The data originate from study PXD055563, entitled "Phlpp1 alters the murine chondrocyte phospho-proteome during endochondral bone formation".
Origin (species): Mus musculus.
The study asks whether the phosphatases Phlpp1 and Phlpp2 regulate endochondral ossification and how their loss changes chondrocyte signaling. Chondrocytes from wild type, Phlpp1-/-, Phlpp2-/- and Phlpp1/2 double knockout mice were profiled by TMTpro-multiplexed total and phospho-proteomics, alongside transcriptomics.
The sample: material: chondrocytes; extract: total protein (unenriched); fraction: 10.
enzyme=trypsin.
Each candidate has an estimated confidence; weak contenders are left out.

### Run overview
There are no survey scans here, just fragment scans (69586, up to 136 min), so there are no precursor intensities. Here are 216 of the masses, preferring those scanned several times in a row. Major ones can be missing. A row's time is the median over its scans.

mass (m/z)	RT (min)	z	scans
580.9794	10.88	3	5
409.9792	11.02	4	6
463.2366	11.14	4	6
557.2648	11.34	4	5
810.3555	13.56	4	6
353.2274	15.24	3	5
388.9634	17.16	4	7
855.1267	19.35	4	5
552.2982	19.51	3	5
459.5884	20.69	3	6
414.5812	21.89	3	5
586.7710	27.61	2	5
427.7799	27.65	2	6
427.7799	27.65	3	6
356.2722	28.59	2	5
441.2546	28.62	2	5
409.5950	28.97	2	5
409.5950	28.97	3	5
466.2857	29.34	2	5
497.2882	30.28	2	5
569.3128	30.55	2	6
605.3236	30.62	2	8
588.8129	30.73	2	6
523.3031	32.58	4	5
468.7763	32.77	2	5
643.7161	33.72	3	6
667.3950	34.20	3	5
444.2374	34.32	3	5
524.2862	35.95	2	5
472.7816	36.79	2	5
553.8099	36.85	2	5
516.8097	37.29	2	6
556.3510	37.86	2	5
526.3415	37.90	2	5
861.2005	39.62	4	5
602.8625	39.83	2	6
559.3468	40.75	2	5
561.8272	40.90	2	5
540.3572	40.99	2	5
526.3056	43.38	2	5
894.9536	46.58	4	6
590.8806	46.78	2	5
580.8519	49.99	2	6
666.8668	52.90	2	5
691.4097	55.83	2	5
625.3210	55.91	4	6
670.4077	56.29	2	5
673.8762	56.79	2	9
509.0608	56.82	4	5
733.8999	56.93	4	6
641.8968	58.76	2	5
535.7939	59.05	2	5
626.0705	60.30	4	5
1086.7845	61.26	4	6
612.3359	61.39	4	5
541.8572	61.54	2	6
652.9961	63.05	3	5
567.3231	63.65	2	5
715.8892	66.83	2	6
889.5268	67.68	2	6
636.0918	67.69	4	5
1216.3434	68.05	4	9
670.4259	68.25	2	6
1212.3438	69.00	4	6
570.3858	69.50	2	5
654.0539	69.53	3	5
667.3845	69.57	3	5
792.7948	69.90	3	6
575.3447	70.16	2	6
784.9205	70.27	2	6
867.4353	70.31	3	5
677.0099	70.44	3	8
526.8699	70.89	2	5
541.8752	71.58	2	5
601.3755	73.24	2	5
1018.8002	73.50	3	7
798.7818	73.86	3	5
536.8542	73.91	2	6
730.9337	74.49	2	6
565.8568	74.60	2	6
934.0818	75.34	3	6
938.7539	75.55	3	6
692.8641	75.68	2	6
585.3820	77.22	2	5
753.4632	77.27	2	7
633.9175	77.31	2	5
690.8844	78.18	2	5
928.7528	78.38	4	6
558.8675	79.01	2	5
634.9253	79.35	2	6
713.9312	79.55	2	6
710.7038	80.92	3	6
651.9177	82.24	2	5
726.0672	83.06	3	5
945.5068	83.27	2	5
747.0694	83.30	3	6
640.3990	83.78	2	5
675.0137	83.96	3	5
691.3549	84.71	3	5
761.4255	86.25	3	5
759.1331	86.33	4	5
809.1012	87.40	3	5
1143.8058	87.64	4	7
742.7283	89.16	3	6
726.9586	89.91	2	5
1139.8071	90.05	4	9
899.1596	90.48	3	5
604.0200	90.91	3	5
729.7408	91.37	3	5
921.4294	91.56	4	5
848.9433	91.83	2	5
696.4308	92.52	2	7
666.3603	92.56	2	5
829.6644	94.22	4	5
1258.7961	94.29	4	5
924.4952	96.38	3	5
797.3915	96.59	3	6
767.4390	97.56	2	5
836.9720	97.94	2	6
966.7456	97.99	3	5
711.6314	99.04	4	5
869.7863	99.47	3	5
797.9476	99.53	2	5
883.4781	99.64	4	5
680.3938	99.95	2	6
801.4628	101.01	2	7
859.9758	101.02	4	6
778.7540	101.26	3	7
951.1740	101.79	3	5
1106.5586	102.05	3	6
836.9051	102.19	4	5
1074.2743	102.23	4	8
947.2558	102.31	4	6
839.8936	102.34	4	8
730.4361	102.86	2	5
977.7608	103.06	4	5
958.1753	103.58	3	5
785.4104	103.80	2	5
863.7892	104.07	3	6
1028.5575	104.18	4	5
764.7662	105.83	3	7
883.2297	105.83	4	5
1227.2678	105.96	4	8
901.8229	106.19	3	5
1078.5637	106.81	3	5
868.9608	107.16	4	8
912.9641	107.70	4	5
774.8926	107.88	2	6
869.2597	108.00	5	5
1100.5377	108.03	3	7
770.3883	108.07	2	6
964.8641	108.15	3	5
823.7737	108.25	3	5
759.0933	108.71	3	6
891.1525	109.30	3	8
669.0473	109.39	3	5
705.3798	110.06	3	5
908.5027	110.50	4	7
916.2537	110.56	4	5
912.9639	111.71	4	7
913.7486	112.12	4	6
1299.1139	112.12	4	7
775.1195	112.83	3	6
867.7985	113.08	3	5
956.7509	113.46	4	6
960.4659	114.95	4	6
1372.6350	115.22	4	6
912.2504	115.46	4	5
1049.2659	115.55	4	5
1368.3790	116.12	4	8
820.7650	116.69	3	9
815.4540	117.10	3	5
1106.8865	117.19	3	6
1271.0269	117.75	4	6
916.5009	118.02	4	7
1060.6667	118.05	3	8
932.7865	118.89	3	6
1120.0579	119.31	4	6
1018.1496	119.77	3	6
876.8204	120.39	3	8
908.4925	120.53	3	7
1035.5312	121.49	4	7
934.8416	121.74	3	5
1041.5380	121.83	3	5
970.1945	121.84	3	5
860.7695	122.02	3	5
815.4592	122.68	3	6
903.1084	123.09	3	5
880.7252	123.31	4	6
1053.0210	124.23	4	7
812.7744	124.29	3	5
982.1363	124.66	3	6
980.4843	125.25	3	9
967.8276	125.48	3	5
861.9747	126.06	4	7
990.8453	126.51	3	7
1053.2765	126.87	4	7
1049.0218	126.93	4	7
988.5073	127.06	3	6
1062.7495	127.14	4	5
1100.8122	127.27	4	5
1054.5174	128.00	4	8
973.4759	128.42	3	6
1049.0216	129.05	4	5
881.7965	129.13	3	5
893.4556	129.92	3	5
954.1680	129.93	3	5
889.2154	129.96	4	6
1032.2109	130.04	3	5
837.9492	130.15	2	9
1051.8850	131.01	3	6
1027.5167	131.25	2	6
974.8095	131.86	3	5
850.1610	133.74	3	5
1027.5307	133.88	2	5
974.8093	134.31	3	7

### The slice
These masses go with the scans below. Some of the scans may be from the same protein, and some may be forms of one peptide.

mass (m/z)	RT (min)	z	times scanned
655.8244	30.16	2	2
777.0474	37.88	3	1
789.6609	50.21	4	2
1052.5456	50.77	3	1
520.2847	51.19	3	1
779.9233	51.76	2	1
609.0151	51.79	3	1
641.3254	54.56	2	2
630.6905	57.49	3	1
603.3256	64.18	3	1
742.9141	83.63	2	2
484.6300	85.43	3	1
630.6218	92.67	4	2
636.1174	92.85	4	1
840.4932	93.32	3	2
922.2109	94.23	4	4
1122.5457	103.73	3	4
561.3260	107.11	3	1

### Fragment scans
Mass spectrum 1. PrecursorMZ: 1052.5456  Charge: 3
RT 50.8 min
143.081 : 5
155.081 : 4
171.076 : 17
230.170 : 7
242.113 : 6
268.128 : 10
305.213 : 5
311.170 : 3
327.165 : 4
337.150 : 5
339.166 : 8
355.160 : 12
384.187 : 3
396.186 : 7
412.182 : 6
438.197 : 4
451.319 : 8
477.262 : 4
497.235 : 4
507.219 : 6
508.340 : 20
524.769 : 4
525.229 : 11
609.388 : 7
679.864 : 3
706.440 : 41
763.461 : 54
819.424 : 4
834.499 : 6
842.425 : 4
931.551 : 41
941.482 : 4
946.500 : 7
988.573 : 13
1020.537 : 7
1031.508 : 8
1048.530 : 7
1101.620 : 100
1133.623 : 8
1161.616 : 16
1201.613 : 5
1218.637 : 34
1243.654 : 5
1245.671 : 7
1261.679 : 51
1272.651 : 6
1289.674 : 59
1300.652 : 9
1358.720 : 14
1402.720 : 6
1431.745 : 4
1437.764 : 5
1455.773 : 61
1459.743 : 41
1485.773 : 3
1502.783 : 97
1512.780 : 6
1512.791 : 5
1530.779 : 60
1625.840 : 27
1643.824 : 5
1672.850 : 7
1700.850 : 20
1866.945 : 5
Peak labels:
m/z 451.319: y1 +K[TMTpro]
m/z 508.340: y2 +G
m/z 609.388: y3 +T
m/z 706.440: y4 +P
m/z 763.461: y5 +G
m/z 834.499: y6 +A
m/z 931.551: y7 +P
m/z 988.573: y8 +G
m/z 1101.620: y9 +P[Oxidation]
m/z 1245.671: y11 +GS
m/z 1358.720: y12 +P[Oxidation]
m/z 679.864: y12(2+)
m/z 1455.773: y13 +P
m/z 1512.791: y14 +G
m/z 1625.840: y15 +P[Oxidation]
m/z 1866.945: y18 +P[Oxidation]GA
m/z 477.262: b2 +[TMTpro]-GD
m/z 819.424: b5 +RGE
m/z 1048.530: b8 +TGA
m/z 524.769: b8(2+)
m/z 1161.616: b9 +L
m/z 1218.637: b10 +G
m/z 1289.674: b11 +A
m/z 1402.720: b12 +P[Oxidation]
m/z 1459.743: b13 +G
m/z 1530.779: b14 +A
m/z 1643.824: b15 +P[Oxidation]
m/z 1700.850: b16 +G
m/z 1437.764: y13-18
m/z 1031.508: b8-17
m/z 1201.613: b10-17
m/z 1272.651: b11-17
m/z 1512.780: b14-18
m/z 1020.537: a8
m/z 1133.623: a9
m/z 1261.679: a11
m/z 1431.745: a13
m/z 1502.783: a14
m/z 1672.850: a16
m/z 143.081: internal P[Oxidation]G-28
m/z 155.081: internal GP
m/z 171.076: internal P[Oxidation]G
m/z 242.113: internal GAP[Oxidation]
m/z 268.128: internal P[Oxidation]GP
m/z 327.165: internal AGPT
m/z 339.166: internal AP[Oxidation]GP
m/z 355.160: internal P[Oxidation]GAP[Oxidation]
m/z 396.186: internal P[Oxidation]GPAG
m/z 412.182: internal P[Oxidation]GAP[Oxidation]G
m/z 438.197: internal P[Oxidation]GPP[Oxidation]G
m/z 525.229: internal P[Oxidation]GPP[Oxidation]GS
m/z 305.213: intact tag
Leading candidate: [TMTpro]-GDRGETGALGAP[Oxidation]GAP[Oxidation]GPP[Oxidation]GSP[Oxidation]GPAGPTGK[TMTpro], probability 0.75
Protein: Collagen alpha-1(II) chain (Col2a1, P28481), if the peptide is right

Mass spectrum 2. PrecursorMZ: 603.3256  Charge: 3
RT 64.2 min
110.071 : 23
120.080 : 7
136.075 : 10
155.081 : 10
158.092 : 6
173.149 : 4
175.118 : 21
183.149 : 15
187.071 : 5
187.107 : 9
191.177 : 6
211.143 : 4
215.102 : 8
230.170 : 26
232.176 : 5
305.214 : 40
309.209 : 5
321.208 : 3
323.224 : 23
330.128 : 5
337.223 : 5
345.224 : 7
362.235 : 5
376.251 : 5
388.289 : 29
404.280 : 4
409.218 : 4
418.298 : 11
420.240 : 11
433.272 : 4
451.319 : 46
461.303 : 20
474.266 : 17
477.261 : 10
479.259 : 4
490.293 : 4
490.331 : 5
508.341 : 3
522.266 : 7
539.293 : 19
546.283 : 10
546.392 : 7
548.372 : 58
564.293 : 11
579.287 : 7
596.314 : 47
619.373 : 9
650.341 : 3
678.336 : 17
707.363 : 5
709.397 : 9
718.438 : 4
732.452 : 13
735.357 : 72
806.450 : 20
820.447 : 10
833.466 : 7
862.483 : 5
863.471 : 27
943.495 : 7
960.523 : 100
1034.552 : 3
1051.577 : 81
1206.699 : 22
Peak labels:
m/z 175.118: y1 +R
m/z 539.293: y5
m/z 596.314: y6 +G
m/z 709.397: y7 +I
m/z 806.450: y8 +P
m/z 863.471: y9 +G
m/z 960.523: y10 +P
m/z 420.240: b1 +[TMTpro]-D
m/z 477.261: b2 +G
m/z 564.293: b3 +S
m/z 678.336: b4 +N
m/z 735.357: b5 +G
m/z 158.092: y1-17
m/z 522.266: y5-17
m/z 579.287: y6-17
m/z 943.495: y10-17
m/z 546.283: b3-18
m/z 650.341: a4
m/z 707.363: a5
m/z 305.214: intact tag
Leading candidate: [TMTpro]-DGSNGIPGPIGPP[Oxidation]GPR, probability 0.40 / [TMTpro]-DGSNGIPGPIGP[Oxidation]PGPR, probability 0.30
Protein: Collagen alpha-1(II) chain (Col2a1, P28481), if the peptide is right

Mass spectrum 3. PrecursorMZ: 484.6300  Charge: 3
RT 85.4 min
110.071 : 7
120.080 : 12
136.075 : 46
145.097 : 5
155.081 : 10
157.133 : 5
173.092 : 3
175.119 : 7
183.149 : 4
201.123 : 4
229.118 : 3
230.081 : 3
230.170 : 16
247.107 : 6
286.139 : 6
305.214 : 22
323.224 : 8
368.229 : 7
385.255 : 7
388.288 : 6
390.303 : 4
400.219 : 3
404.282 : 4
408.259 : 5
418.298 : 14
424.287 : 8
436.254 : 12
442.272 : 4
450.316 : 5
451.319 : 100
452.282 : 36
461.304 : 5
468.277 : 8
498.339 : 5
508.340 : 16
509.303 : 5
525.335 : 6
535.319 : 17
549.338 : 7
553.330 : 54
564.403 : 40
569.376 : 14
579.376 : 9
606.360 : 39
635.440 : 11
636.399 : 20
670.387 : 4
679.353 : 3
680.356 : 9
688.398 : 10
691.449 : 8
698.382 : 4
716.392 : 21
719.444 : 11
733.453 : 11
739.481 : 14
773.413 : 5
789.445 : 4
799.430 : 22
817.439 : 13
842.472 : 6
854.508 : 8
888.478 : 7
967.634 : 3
Peak labels:
m/z 451.319: y1 +K[TMTpro]
m/z 564.403: y2 +L
m/z 635.440: y3 +A
m/z 452.282: b1 +[TMTpro]-F
m/z 553.330: b2 +T
m/z 716.392: b3 +Y
m/z 817.439: b4 +T
m/z 888.478: b5 +A
m/z 535.319: b2-18
m/z 698.382: b3-18
m/z 799.430: b4-18
m/z 424.287: a1
m/z 525.335: a2
m/z 688.398: a3
m/z 789.445: a4
m/z 145.097: internal TA-28
m/z 155.081: internal TA-18
m/z 173.092: internal TA
m/z 120.080: F immonium
m/z 136.075: Y immonium
m/z 305.214: intact tag
Leading candidate: [TMTpro]-FTYTALK[TMTpro], probability 0.99
Protein: Collagen alpha-1(II) chain (Col2a1, P28481)

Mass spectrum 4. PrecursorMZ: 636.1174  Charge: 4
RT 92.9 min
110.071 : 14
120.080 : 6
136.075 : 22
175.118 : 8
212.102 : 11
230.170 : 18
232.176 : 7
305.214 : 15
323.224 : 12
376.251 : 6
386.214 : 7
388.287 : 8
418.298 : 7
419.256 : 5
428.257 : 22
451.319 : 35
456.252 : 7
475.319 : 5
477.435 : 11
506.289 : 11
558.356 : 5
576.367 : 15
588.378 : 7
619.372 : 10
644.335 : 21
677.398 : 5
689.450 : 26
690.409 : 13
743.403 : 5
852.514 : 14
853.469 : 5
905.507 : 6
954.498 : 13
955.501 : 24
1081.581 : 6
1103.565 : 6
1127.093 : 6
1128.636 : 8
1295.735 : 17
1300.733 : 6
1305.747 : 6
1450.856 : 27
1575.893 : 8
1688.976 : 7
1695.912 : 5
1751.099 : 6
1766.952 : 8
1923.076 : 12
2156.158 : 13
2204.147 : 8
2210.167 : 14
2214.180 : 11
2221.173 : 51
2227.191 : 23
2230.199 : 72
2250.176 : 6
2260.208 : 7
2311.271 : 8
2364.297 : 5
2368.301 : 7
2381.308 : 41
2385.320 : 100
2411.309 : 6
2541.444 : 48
Peak labels:
m/z 451.319: y1 +K[TMTpro]
m/z 1575.893: y9
m/z 1688.976: y10 +L
m/z 1923.076: y12 +AY
m/z 419.256: b1 +[TMTpro]-N
m/z 506.289: b2 +S
m/z 619.372: b3 +I
m/z 690.409: b4 +A
m/z 853.469: b5 +Y
m/z 1081.581: b7 +LD
m/z 2541.444: parent
m/z 136.075: Y immonium
m/z 305.214: intact tag
Leading candidate: [TMTpro]-NSIAYLDEAAGNLK[TMTpro]K[TMTpro], carrying a sodium ion in place of a proton (+21.982 Da) at an undetermined site, probability 0.40
Protein: Collagen alpha-1(II) chain (Col2a1, P28481), if the peptide is right

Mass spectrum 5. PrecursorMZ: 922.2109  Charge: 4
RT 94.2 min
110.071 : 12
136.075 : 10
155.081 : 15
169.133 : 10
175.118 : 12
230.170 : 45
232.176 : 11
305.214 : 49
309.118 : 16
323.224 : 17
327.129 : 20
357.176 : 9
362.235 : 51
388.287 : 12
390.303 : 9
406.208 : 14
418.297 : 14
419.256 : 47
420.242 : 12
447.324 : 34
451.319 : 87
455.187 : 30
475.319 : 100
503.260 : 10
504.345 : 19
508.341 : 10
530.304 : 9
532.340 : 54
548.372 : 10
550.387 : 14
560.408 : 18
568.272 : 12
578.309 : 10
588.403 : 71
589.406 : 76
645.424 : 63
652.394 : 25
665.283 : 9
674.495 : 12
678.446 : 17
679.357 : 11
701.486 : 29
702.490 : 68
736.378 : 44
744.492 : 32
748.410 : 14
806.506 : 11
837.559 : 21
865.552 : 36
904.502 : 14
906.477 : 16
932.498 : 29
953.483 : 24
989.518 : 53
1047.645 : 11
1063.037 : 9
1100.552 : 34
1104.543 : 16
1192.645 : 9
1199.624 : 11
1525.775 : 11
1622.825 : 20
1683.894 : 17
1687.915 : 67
Peak labels: none
Leading candidate: unidentified

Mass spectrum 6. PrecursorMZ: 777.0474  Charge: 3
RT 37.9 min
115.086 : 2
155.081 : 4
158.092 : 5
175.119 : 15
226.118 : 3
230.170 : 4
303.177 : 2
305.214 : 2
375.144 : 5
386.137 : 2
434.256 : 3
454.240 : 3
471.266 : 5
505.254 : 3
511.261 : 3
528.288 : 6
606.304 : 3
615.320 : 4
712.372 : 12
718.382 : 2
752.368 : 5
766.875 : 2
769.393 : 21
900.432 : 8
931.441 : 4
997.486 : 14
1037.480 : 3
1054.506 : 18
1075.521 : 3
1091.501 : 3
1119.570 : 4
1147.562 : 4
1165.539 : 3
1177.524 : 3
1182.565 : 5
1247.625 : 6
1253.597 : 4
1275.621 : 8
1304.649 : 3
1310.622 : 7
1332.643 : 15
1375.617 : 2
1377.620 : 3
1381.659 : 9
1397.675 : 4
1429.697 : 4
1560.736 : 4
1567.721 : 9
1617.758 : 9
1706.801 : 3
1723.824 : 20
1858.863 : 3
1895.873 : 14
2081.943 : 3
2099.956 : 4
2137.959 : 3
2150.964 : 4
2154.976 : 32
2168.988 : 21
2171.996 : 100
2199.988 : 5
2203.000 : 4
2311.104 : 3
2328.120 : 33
Peak labels:
m/z 175.119: y1 +R
m/z 303.177: y3 +GA
m/z 471.266: y5 +PA
m/z 528.288: y6 +G
m/z 615.320: y7 +S
m/z 712.372: y8 +P
m/z 769.393: y9 +G
m/z 900.432: y10 +M
m/z 997.486: y11 +P
m/z 1054.506: y12 +G
m/z 1182.565: y13 +Q
m/z 1253.597: y14 +A
m/z 1310.622: y15 +G
m/z 1381.659: y16 +A
m/z 1567.721: y18 +GE
m/z 1723.824: y19 +R
m/z 1895.873: y21 +GD
m/z 434.256: b1 +[TMTpro]-Q[Deamidated]
m/z 606.304: b3 +GD
m/z 1147.562: b9
m/z 1275.621: b10 +Q
m/z 1332.643: b11 +G
m/z 1429.697: b12 +P
m/z 1560.736: b13 +M
m/z 1617.758: b14 +G
m/z 1858.863: b17 +PSG
m/z 158.092: y1-17
m/z 454.240: y5-17
m/z 511.261: y6-17
m/z 752.368: y9-17
m/z 1037.480: y12-17
m/z 1165.539: y13-17
m/z 1706.801: y19-17
m/z 931.441: b6-17
m/z 1119.570: a9
m/z 1247.625: a10
m/z 1304.649: a11
m/z 155.081: internal GP
m/z 226.118: internal GPA
m/z 305.214: intact tag
Leading candidate: [TMTpro]-Q[Deamidated]GDRGEAGAQGPMGPSGPAGAR, probability 0.99
Protein: Collagen alpha-1(II) chain (Col2a1, P28481)

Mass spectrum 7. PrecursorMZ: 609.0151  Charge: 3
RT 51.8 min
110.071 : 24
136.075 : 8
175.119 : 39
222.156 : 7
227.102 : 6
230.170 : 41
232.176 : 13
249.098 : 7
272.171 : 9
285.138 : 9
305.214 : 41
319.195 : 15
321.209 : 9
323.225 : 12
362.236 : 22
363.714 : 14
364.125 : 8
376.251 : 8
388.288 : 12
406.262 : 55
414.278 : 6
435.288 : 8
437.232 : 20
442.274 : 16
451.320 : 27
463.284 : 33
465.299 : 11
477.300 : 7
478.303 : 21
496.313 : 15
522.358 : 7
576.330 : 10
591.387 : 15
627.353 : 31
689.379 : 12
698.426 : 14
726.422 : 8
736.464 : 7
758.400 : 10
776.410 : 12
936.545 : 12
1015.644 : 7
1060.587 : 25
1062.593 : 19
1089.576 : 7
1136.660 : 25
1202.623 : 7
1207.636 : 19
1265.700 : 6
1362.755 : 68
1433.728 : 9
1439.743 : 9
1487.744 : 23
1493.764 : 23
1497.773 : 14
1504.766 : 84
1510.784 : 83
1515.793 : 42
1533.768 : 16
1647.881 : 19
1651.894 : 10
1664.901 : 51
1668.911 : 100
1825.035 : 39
Peak labels:
m/z 175.119: y1 +R
m/z 736.464: y3 +K[TMTpro]E
m/z 936.545: y5 +AE
m/z 1136.660: y7 +SL
m/z 1265.700: y8 +E
m/z 1362.755: y9 +P
m/z 362.236: b1 +[TMTpro]-G
m/z 463.284: b2 +T
m/z 689.379: b4 +PE
m/z 776.410: b5 +S
m/z 1089.576: b8 +LAE
m/z 758.400: b5-18
m/z 435.288: a2
m/z 1825.035: parent
m/z 305.214: intact tag
Leading candidate: [TMTpro]-GTPESLAEK[TMTpro]ER, probability 0.99
Protein: Transcription factor SOX-5 (Sox5, P35710) (or a close relative)

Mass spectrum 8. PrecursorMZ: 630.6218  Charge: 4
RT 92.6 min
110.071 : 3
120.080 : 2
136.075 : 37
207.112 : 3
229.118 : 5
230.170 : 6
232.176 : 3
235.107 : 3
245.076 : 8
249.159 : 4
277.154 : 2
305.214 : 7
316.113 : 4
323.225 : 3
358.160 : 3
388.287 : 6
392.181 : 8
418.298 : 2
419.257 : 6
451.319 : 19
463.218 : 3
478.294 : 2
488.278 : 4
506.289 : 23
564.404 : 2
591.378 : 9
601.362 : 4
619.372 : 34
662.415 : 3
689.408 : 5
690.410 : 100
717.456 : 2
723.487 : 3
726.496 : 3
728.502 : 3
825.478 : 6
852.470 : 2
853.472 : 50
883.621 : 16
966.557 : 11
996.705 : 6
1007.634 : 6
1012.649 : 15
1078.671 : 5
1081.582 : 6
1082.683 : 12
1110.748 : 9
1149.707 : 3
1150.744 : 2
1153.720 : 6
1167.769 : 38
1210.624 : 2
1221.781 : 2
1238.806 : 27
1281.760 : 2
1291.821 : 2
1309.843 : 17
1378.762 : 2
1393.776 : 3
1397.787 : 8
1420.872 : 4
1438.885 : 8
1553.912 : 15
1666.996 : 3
Peak labels:
m/z 451.319: y1 +K[TMTpro]
m/z 883.621: y2 +K[TMTpro]
m/z 996.705: y3 +L
m/z 1110.748: y4 +N
m/z 1167.769: y5 +G
m/z 1238.806: y6 +A
m/z 1309.843: y7 +A
m/z 1438.885: y8 +E
m/z 1553.912: y9 +D
m/z 1666.996: y10 +L
m/z 419.257: b1 +[TMTpro]-N
m/z 506.289: b2 +S
m/z 619.372: b3 +I
m/z 690.410: b4 +A
m/z 853.472: b5 +Y
m/z 966.557: b6 +L
m/z 1081.582: b7 +D
m/z 1210.624: b8 +E
m/z 1150.744: y5-17
m/z 1221.781: y6-17
m/z 1420.872: y8-18
m/z 488.278: b2-18
m/z 601.362: b3-18
m/z 478.294: a2
m/z 591.378: a3
m/z 662.415: a4
m/z 825.478: a5
m/z 207.112: internal AY-28
m/z 229.118: internal LD
m/z 235.107: internal AY
m/z 245.076: internal DE
m/z 249.159: internal YL-28
m/z 277.154: internal YL
m/z 316.113: internal DEA
m/z 358.160: internal LDE
m/z 392.181: internal YLD
m/z 463.218: internal AYLD
m/z 717.456: internal GNLK[TMTpro]
m/z 136.075: Y immonium
m/z 305.214: intact tag
Leading candidate: [TMTpro]-NSIAYLDEAAGNLK[TMTpro]K[TMTpro], probability 0.99
Protein: Collagen alpha-1(II) chain (Col2a1, P28481)

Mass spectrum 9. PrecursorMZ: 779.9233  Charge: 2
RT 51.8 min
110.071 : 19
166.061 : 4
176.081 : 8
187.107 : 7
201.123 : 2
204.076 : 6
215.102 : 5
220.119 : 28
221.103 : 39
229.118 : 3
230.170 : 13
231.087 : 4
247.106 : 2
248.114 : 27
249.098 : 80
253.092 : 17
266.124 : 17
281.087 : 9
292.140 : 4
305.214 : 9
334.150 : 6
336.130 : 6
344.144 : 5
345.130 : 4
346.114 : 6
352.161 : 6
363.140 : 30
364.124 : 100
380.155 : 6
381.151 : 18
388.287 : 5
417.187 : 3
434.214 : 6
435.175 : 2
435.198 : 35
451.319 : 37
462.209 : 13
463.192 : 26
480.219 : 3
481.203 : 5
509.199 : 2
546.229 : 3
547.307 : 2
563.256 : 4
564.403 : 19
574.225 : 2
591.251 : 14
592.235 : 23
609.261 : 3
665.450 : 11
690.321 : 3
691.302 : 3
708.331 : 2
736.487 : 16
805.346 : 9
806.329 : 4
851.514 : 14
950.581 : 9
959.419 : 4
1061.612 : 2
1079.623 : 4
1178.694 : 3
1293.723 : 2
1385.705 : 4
Peak labels:
m/z 451.319: y1 +K[TMTpro]
m/z 564.403: y2 +L
m/z 665.450: y3 +T
m/z 736.487: y4 +A
m/z 851.514: y5 +D
m/z 950.581: y6 +V
m/z 1079.623: y7 +E
m/z 1178.694: y8 +V
m/z 1293.723: y9 +D
m/z 266.124: b2 +QH
m/z 381.151: b3 +D
m/z 480.219: b4 +V
m/z 609.261: b5 +E
m/z 708.331: b6 +V
m/z 1061.612: y7-18
m/z 248.114: b2-18
m/z 249.098: b2-17
m/z 363.140: b3-18
m/z 364.124: b3-17
m/z 462.209: b4-18
m/z 463.192: b4-17
m/z 591.251: b5-18
m/z 592.235: b5-17
m/z 690.321: b6-18
m/z 691.302: b6-17
m/z 805.346: b7-18
m/z 806.329: b7-17
m/z 187.107: internal DV-28
m/z 201.123: internal VE-28
m/z 215.102: internal DV
m/z 229.118: internal VE
m/z 253.092: internal HD
m/z 344.144: internal DVE
m/z 352.161: internal HDV
m/z 481.203: internal HDVE
m/z 110.071: H immonium
m/z 305.214: intact tag
Leading candidate: QHDVEVDATLK[TMTpro], probability 0.99
Protein: Collagen alpha-1(II) chain (Col2a1, P28481)

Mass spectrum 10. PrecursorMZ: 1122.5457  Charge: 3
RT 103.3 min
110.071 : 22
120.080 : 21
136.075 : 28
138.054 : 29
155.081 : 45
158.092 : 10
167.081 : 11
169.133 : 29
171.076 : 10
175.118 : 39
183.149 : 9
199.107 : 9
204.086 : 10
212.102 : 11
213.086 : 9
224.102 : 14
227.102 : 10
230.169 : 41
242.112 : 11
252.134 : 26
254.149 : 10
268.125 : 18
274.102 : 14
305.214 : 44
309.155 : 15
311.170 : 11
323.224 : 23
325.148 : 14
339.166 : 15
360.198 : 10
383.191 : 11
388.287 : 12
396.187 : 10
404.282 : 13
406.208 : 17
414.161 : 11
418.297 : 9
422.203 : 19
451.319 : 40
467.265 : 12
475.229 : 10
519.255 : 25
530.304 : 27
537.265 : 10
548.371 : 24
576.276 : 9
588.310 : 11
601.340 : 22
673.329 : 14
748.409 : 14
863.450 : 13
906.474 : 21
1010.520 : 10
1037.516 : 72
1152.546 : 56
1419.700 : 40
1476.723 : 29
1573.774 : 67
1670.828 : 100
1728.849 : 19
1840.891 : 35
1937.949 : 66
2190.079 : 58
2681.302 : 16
Peak labels:
m/z 175.118: y1 +R
m/z 360.198: y3 +GQ
m/z 530.304: y5 +GL
m/z 601.340: y6 +A
m/z 748.409: y7 +F
m/z 906.474: y9 +SA
m/z 1037.516: y10 +M
m/z 1152.546: y11 +D
m/z 1419.700: y14 +PGI
m/z 1476.723: y15 +G
m/z 1573.774: y16 +P
m/z 1670.828: y17 +P
m/z 1840.891: y19 +P[Oxidation]G
m/z 1937.949: y20 +P
m/z 2681.302: y29
m/z 274.102: b3 +SGE
m/z 158.092: y1-17
m/z 414.161: b5-18
m/z 155.081: internal GP
m/z 171.076: internal P[Oxidation]G
m/z 212.102: internal GPG
m/z 224.102: internal PGS-18
m/z 242.112: internal PGS
m/z 252.134: internal GPP
m/z 254.149: internal GPV
m/z 309.155: internal GPPG
m/z 311.170: internal GPVG
m/z 325.148: internal GPP[Oxidation]G
m/z 339.166: internal PPGS
m/z 383.191: internal PGID
m/z 396.187: internal PGSPG
m/z 406.208: internal PGPPG
m/z 422.203: internal PGPP[Oxidation]G
m/z 519.255: internal PPGPP[Oxidation]G
m/z 537.265: internal PGPGID
m/z 120.080: F immonium
Leading candidate: SGETGPVGPPGSPGPPGPP[Oxidation]GPPGPGIDMSAFAGLGQR, probability 0.60 / SGETGPVGPP[Oxidation]GSPGPPGPPGPPGPGIDMSAFAGLGQR, probability 0.05 / SGETGPVGPPGSP[Oxidation]GPPGPPGPPGPGIDMSAFAGLGQR, probability 0.05 / SGETGPVGPPGSPGPP[Oxidation]GPPGPPGPGIDMSAFAGLGQR, probability 0.05
Protein: Collagen alpha-1(II) chain (Col2a1, P28481)

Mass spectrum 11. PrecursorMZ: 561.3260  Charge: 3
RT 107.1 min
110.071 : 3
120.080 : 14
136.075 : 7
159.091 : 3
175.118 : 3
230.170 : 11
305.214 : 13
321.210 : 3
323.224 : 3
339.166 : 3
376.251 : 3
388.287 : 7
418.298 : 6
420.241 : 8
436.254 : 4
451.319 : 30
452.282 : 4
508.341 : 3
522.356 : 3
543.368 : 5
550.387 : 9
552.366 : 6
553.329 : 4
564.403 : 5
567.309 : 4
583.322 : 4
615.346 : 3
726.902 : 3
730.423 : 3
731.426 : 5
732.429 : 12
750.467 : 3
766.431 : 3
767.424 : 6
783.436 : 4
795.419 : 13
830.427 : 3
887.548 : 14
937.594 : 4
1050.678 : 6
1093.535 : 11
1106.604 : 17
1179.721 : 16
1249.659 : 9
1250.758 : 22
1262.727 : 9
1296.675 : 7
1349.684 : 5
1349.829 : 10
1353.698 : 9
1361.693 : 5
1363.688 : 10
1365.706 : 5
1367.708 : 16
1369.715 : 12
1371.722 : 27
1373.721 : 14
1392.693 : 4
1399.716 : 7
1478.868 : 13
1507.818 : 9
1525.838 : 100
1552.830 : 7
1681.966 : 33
Peak labels: none
Leading candidate: no confident match

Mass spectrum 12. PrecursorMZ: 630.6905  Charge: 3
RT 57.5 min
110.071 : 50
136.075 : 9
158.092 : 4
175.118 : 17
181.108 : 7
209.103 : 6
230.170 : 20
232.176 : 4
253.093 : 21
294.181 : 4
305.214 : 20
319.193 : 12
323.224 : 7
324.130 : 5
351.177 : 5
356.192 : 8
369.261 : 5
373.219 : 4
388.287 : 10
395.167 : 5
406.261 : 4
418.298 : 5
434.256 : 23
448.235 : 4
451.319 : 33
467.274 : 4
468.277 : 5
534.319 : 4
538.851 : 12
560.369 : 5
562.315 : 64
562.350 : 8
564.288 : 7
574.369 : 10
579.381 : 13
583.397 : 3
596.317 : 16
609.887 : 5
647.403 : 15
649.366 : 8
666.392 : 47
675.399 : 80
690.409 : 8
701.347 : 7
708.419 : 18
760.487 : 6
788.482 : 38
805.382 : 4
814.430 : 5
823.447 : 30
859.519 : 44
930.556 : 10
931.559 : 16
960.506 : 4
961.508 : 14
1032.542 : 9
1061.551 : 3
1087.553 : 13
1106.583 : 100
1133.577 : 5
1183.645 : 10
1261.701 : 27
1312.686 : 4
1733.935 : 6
Peak labels:
m/z 451.319: y1 +K[TMTpro]
m/z 579.381: y2 +Q
m/z 708.419: y3 +E
m/z 823.447: y4 +D
m/z 960.506: y5 +H
m/z 434.256: b1 +[TMTpro]-E
m/z 562.315: b2 +Q
m/z 675.399: b3 +L
m/z 788.482: b4 +L
m/z 859.519: b5 +A
m/z 930.556: b6 +A
m/z 562.350: y2-17
m/z 690.409: y3-18
m/z 406.261: a1
m/z 647.403: a3
m/z 760.487: a4
m/z 181.108: internal AH-28
m/z 209.103: internal AH
m/z 253.093: internal HD
m/z 324.130: internal AHD
m/z 395.167: internal AAHD
m/z 110.071: H immonium
m/z 305.214: intact tag
Leading candidate: [TMTpro]-EQLLAAHDEQK[TMTpro], probability 0.99
Protein: Transcription factor SOX-5 (Sox5, P35710) (or a close relative)

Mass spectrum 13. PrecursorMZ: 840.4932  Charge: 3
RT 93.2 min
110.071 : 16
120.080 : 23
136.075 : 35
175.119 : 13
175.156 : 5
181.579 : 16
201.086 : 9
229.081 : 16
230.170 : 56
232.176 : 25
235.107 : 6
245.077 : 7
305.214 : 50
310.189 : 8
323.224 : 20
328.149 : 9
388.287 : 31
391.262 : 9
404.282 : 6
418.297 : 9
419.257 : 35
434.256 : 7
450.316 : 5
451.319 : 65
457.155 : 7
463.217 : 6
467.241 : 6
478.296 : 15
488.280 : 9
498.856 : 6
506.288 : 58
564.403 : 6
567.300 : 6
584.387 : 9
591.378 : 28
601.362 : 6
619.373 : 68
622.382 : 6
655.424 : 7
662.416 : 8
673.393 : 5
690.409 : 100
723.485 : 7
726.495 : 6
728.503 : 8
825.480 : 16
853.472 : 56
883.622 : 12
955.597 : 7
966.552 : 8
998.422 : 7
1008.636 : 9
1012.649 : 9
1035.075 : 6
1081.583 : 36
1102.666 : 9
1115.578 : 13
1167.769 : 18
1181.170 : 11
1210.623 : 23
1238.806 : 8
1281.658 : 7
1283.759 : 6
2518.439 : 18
Same neutral mass as scan 8, at another charge. Shared peaks include that scan's b5, b6, b7, b8, y1, y2, y5 and y6.
Peak labels:
m/z 451.319: y1 +K[TMTpro]
m/z 883.622: y2 +K[TMTpro]
m/z 498.856: y3(2+) +L
m/z 1167.769: y5 +GN
m/z 584.387: y5(2+)
m/z 1238.806: y6 +A
m/z 655.424: y7(2+) +A
m/z 419.257: b1 +[TMTpro]-N
m/z 506.288: b2 +S
m/z 619.373: b3 +I
m/z 690.409: b4 +A
m/z 853.472: b5 +Y
m/z 966.552: b6 +L
m/z 1081.583: b7 +D
m/z 1210.623: b8 +E
m/z 1281.658: b9 +A
m/z 1035.075: b14(2+)
m/z 825.480: y10-17(2+)
m/z 488.280: b2-18
m/z 601.362: b3-18
m/z 391.262: a1
m/z 478.296: a2
m/z 591.378: a3
m/z 662.416: a4
m/z 201.086: internal EA
m/z 235.107: internal AY
m/z 245.077: internal DE
m/z 463.217: internal AYLD
m/z 136.075: Y immonium
m/z 305.214: intact tag
Leading candidate: [TMTpro]-NSIAYLDEAAGNLK[TMTpro]K[TMTpro], probability 0.99
Protein: Collagen alpha-1(II) chain (Col2a1, P28481)

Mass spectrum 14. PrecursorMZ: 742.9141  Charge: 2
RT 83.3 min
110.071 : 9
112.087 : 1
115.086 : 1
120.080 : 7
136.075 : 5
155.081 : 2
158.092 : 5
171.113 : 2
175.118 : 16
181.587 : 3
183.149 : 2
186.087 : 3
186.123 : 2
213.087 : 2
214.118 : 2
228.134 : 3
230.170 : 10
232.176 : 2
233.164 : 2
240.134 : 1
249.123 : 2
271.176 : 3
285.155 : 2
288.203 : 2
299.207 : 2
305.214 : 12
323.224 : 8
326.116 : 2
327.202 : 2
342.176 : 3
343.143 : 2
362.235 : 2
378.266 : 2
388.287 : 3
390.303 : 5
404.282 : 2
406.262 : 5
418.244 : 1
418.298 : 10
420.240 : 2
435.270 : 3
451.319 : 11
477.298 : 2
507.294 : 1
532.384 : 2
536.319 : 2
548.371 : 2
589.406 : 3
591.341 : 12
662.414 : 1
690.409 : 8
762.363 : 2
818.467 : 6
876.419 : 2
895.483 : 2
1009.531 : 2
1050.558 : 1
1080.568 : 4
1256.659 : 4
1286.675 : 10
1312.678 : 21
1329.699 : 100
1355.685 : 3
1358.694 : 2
Peak labels:
m/z 175.118: y1 +R
m/z 288.203: y2 +L
m/z 435.270: y3 +F
m/z 536.319: y4 +T
m/z 406.262: b1 +[TMTpro]-T
m/z 477.298: b2 +A
m/z 591.341: b3 +N
m/z 690.409: b4 +V
m/z 818.467: b5 +Q
m/z 1050.558: b7 +MT
m/z 158.092: y1-17
m/z 271.176: y2-17
m/z 418.244: y3-17
m/z 378.266: a1
m/z 662.414: a4
m/z 285.155: internal ANV
m/z 342.176: internal NVQ
m/z 112.087: R-17 immonium
m/z 120.080: F immonium
m/z 305.214: intact tag
Leading candidate: [TMTpro]-TANVQMTFLR, probability 0.99
Protein: Collagen alpha-1(II) chain (Col2a1, P28481)

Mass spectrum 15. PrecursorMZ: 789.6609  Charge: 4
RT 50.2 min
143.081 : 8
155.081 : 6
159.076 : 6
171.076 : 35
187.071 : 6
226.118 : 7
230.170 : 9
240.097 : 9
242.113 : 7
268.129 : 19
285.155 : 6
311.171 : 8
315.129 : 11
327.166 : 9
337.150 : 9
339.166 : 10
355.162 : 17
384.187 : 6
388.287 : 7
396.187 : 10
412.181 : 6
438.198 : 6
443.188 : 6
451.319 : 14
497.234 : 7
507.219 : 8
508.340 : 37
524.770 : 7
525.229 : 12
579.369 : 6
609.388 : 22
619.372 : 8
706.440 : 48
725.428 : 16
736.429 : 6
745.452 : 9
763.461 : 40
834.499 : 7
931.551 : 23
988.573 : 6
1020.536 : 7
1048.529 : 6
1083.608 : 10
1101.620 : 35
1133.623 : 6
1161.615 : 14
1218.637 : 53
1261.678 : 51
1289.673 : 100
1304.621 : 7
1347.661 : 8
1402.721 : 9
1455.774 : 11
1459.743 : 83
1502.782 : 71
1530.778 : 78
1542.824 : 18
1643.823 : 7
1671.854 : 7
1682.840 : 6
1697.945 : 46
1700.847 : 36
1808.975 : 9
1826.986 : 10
Peak labels:
m/z 451.319: y1 +K[TMTpro]
m/z 508.340: y2 +G
m/z 609.388: y3 +T
m/z 706.440: y4 +P
m/z 763.461: y5 +G
m/z 834.499: y6 +A
m/z 931.551: y7 +P
m/z 988.573: y8 +G
m/z 1101.620: y9 +P[Oxidation]
m/z 1455.774: y13
m/z 1048.529: b8
m/z 524.770: b8(2+)
m/z 1161.615: b9 +L
m/z 1218.637: b10 +G
m/z 1289.673: b11 +A
m/z 1402.721: b12 +P[Oxidation]
m/z 1459.743: b13 +G
m/z 1530.778: b14 +A
m/z 1643.823: b15 +P[Oxidation]
m/z 1700.847: b16 +G
m/z 745.452: y5-18
m/z 1083.608: y9-18
m/z 1682.840: b16-18
m/z 1020.536: a8
m/z 1133.623: a9
m/z 1261.678: a11
m/z 1502.782: a14
m/z 143.081: internal P[Oxidation]G-28
m/z 155.081: internal GP
m/z 159.076: internal TG
m/z 171.076: internal P[Oxidation]G
m/z 187.071: internal GE
m/z 226.118: internal GPA
m/z 242.113: internal GAP[Oxidation]
m/z 268.129: internal P[Oxidation]GP
m/z 315.129: internal GSP[Oxidation]G
m/z 327.166: internal AGPT
m/z 339.166: internal AP[Oxidation]GP
m/z 355.162: internal P[Oxidation]GAP[Oxidation]
m/z 396.187: internal P[Oxidation]GPAG
m/z 412.181: internal P[Oxidation]GAP[Oxidation]G
m/z 438.198: internal P[Oxidation]GPP[Oxidation]G
m/z 525.229: internal P[Oxidation]GPP[Oxidation]GS
Leading candidate: [TMTpro]-GDRGETGALGAP[Oxidation]GAP[Oxidation]GPP[Oxidation]GSP[Oxidation]GPAGPTGK[TMTpro], probability 0.70
Protein: Collagen alpha-1(II) chain (Col2a1, P28481), if the peptide is right

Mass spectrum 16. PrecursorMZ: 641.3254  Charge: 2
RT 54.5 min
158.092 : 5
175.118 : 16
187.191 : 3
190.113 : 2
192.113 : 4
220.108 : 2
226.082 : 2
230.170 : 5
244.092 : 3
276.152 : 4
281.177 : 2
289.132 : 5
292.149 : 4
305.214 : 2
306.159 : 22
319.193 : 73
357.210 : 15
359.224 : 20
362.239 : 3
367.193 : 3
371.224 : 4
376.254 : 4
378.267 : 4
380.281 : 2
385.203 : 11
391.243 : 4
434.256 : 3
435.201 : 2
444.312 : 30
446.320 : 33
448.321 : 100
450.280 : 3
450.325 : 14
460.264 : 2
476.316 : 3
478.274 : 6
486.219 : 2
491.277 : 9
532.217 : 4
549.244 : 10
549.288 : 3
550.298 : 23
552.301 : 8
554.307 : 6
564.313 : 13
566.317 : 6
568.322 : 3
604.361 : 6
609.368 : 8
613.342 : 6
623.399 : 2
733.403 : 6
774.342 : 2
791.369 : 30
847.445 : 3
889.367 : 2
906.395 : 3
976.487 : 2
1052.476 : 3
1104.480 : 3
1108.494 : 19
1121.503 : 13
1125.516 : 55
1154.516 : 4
Peak labels:
m/z 175.118: y1 +R
m/z 306.159: y2 +M
m/z 435.201: y3 +E
m/z 549.244: y4 +N
m/z 791.369: y6 +LE
m/z 906.395: y7 +D
m/z 376.254: b1 +[TMTpro]-A
m/z 491.277: b2 +D
m/z 604.361: b3 +L
m/z 733.403: b4 +E
m/z 847.445: b5 +N
m/z 976.487: b6 +E
m/z 158.092: y1-17
m/z 289.132: y2-17
m/z 532.217: y4-17
m/z 774.342: y6-17
m/z 889.367: y7-17
m/z 305.214: intact tag
Leading candidate: [TMTpro]-ADLENEMR, probability 0.99
Protein: GTP-binding protein 4 (Gtpbp4, Q99ME9)

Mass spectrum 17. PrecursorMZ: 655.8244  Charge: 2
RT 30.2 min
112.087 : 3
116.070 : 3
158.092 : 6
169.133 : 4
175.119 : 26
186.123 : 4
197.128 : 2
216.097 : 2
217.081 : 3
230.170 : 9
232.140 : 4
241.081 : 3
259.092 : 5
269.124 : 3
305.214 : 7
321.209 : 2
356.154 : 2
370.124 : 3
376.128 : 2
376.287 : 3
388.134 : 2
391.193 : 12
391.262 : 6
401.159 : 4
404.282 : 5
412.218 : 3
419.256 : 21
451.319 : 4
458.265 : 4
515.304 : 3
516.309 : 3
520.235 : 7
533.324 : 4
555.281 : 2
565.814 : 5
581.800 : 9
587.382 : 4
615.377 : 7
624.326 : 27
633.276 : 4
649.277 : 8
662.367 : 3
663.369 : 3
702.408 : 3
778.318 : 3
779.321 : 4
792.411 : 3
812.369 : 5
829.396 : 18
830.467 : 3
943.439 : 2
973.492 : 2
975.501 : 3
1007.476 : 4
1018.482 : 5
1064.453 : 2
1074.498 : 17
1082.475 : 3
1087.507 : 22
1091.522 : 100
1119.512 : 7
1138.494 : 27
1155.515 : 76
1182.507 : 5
Peak labels:
m/z 175.119: y1 +R
m/z 391.193: y3 +SE
m/z 520.235: y4 +E
m/z 649.277: y5 +E
m/z 778.318: y6 +E
m/z 404.282: b1 +[TMTpro]-V
m/z 533.324: b2 +E
m/z 662.367: b3 +E
m/z 1007.476: b6 +EES
m/z 158.092: y1-17
m/z 376.287: a1
m/z 112.087: R-17 immonium
m/z 305.214: intact tag
Leading candidate: [TMTpro]-VEEEESER, probability 0.90
Protein: Transcription factor SOX-5 (Sox5, P35710)

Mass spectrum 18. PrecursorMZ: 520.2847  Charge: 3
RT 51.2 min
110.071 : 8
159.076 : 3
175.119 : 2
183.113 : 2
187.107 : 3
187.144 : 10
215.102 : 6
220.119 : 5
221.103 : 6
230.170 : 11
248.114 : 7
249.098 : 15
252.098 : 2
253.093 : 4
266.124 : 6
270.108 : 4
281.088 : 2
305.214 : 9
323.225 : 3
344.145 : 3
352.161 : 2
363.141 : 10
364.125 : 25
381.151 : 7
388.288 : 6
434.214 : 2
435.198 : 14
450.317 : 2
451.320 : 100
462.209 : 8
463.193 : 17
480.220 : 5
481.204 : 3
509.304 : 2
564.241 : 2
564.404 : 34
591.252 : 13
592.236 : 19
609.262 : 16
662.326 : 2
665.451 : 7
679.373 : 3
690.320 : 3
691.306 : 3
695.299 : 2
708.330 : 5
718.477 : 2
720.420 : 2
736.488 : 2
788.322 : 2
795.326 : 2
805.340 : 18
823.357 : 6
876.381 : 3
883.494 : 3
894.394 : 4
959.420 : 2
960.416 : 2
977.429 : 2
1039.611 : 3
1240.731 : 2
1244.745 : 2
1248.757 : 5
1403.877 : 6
Same neutral mass as scan 9, in a different charge state. The peaks in common include scan 9's b3, b4, b5, b6, y1, y2, y3 and y4.
Peak labels:
m/z 451.320: y1 +K[TMTpro]
m/z 564.404: y2 +L
m/z 665.451: y3 +T
m/z 736.488: y4 +A
m/z 266.124: b2 +QH
m/z 381.151: b3 +D
m/z 480.220: b4 +V
m/z 609.262: b5 +E
m/z 708.330: b6 +V
m/z 823.357: b7 +D
m/z 894.394: b8 +A
m/z 718.477: y4-18
m/z 248.114: b2-18
m/z 249.098: b2-17
m/z 363.141: b3-18
m/z 364.125: b3-17
m/z 462.209: b4-18
m/z 463.193: b4-17
m/z 591.252: b5-18
m/z 592.236: b5-17
m/z 690.320: b6-18
m/z 691.306: b6-17
m/z 805.340: b7-18
m/z 876.381: b8-18
m/z 977.429: b9-18
m/z 187.107: internal DV-28
m/z 215.102: internal DV
m/z 253.093: internal HD
m/z 344.145: internal DVE
m/z 352.161: internal HDV
m/z 481.204: internal HDVE
m/z 110.071: H immonium
m/z 305.214: intact tag
Leading candidate: QHDVEVDATLK[TMTpro], probability 0.99
Protein: Collagen alpha-1(II) chain (Col2a1, P28481)

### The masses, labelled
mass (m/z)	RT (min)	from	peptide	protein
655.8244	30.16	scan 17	[TMTpro]-VEEEESER	Sox5
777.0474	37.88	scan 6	[TMTpro]-Q[Deamidated]GDRGEAGAQGPMGPSGPAGAR	Col2a1
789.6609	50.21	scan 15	[TMTpro]-GDRGETGALGAP[Oxidation]GAP[Oxidation]GPP[Oxidation]GSP[Oxidation]GPAGPTGK[TMTpro] (uncertain)	Col2a1, if the peptide is right
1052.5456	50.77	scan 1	[TMTpro]-GDRGETGALGAP[Oxidation]GAP[Oxidation]GPP[Oxidation]GSP[Oxidation]GPAGPTGK[TMTpro] (uncertain)	Col2a1, if the peptide is right
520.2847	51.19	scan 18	QHDVEVDATLK[TMTpro]	Col2a1
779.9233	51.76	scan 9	QHDVEVDATLK[TMTpro]	Col2a1
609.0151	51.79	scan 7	[TMTpro]-GTPESLAEK[TMTpro]ER	Sox5 (or a close relative)
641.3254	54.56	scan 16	[TMTpro]-ADLENEMR	Gtpbp4
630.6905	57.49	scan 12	[TMTpro]-EQLLAAHDEQK[TMTpro]	Sox5 (or a close relative)
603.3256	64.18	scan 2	[TMTpro]-DGSNGIPGPIGPP[Oxidation]GPR (only a guess)	Col2a1, if the peptide is right
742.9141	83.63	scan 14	[TMTpro]-TANVQMTFLR	Col2a1
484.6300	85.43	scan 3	[TMTpro]-FTYTALK[TMTpro]	Col2a1
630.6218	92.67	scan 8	[TMTpro]-NSIAYLDEAAGNLK[TMTpro]K[TMTpro]	Col2a1
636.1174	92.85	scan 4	[TMTpro]-NSIAYLDEAAGNLK[TMTpro]K[TMTpro] and a sodium ion in place of a proton (+21.982 Da), position not fixed by the fragments (only a guess)	Col2a1, if the peptide is right
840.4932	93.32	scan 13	[TMTpro]-NSIAYLDEAAGNLK[TMTpro]K[TMTpro]	Col2a1
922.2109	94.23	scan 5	unassigned	-
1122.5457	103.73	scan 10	SGETGPVGPPGSPGPPGPP[Oxidation]GPPGPGIDMSAFAGLGQR (site uncertain)	Col2a1
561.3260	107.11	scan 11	unassigned	-

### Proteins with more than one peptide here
- Scans 3, 6, 8, 9, 10, 13, 14 and 18: 6 peptides of Collagen alpha-1(II) chain (Col2a1, P28481). These scans cover residues 1085-1106, 1193-1229, 1250-1260, 1370-1379, 1395-1409 and 1429-1435 of its 1487 residues. Scans 1, 2, 4 and 15 may belong here too.
- Scans 7, 12 and 17: 3 peptides of Transcription factor SOX-5 (Sox5, P35710). These scans cover residues 39-46, 190-200 and 214-224 of its 763 residues. 2 of the peptides could also come from a close relative.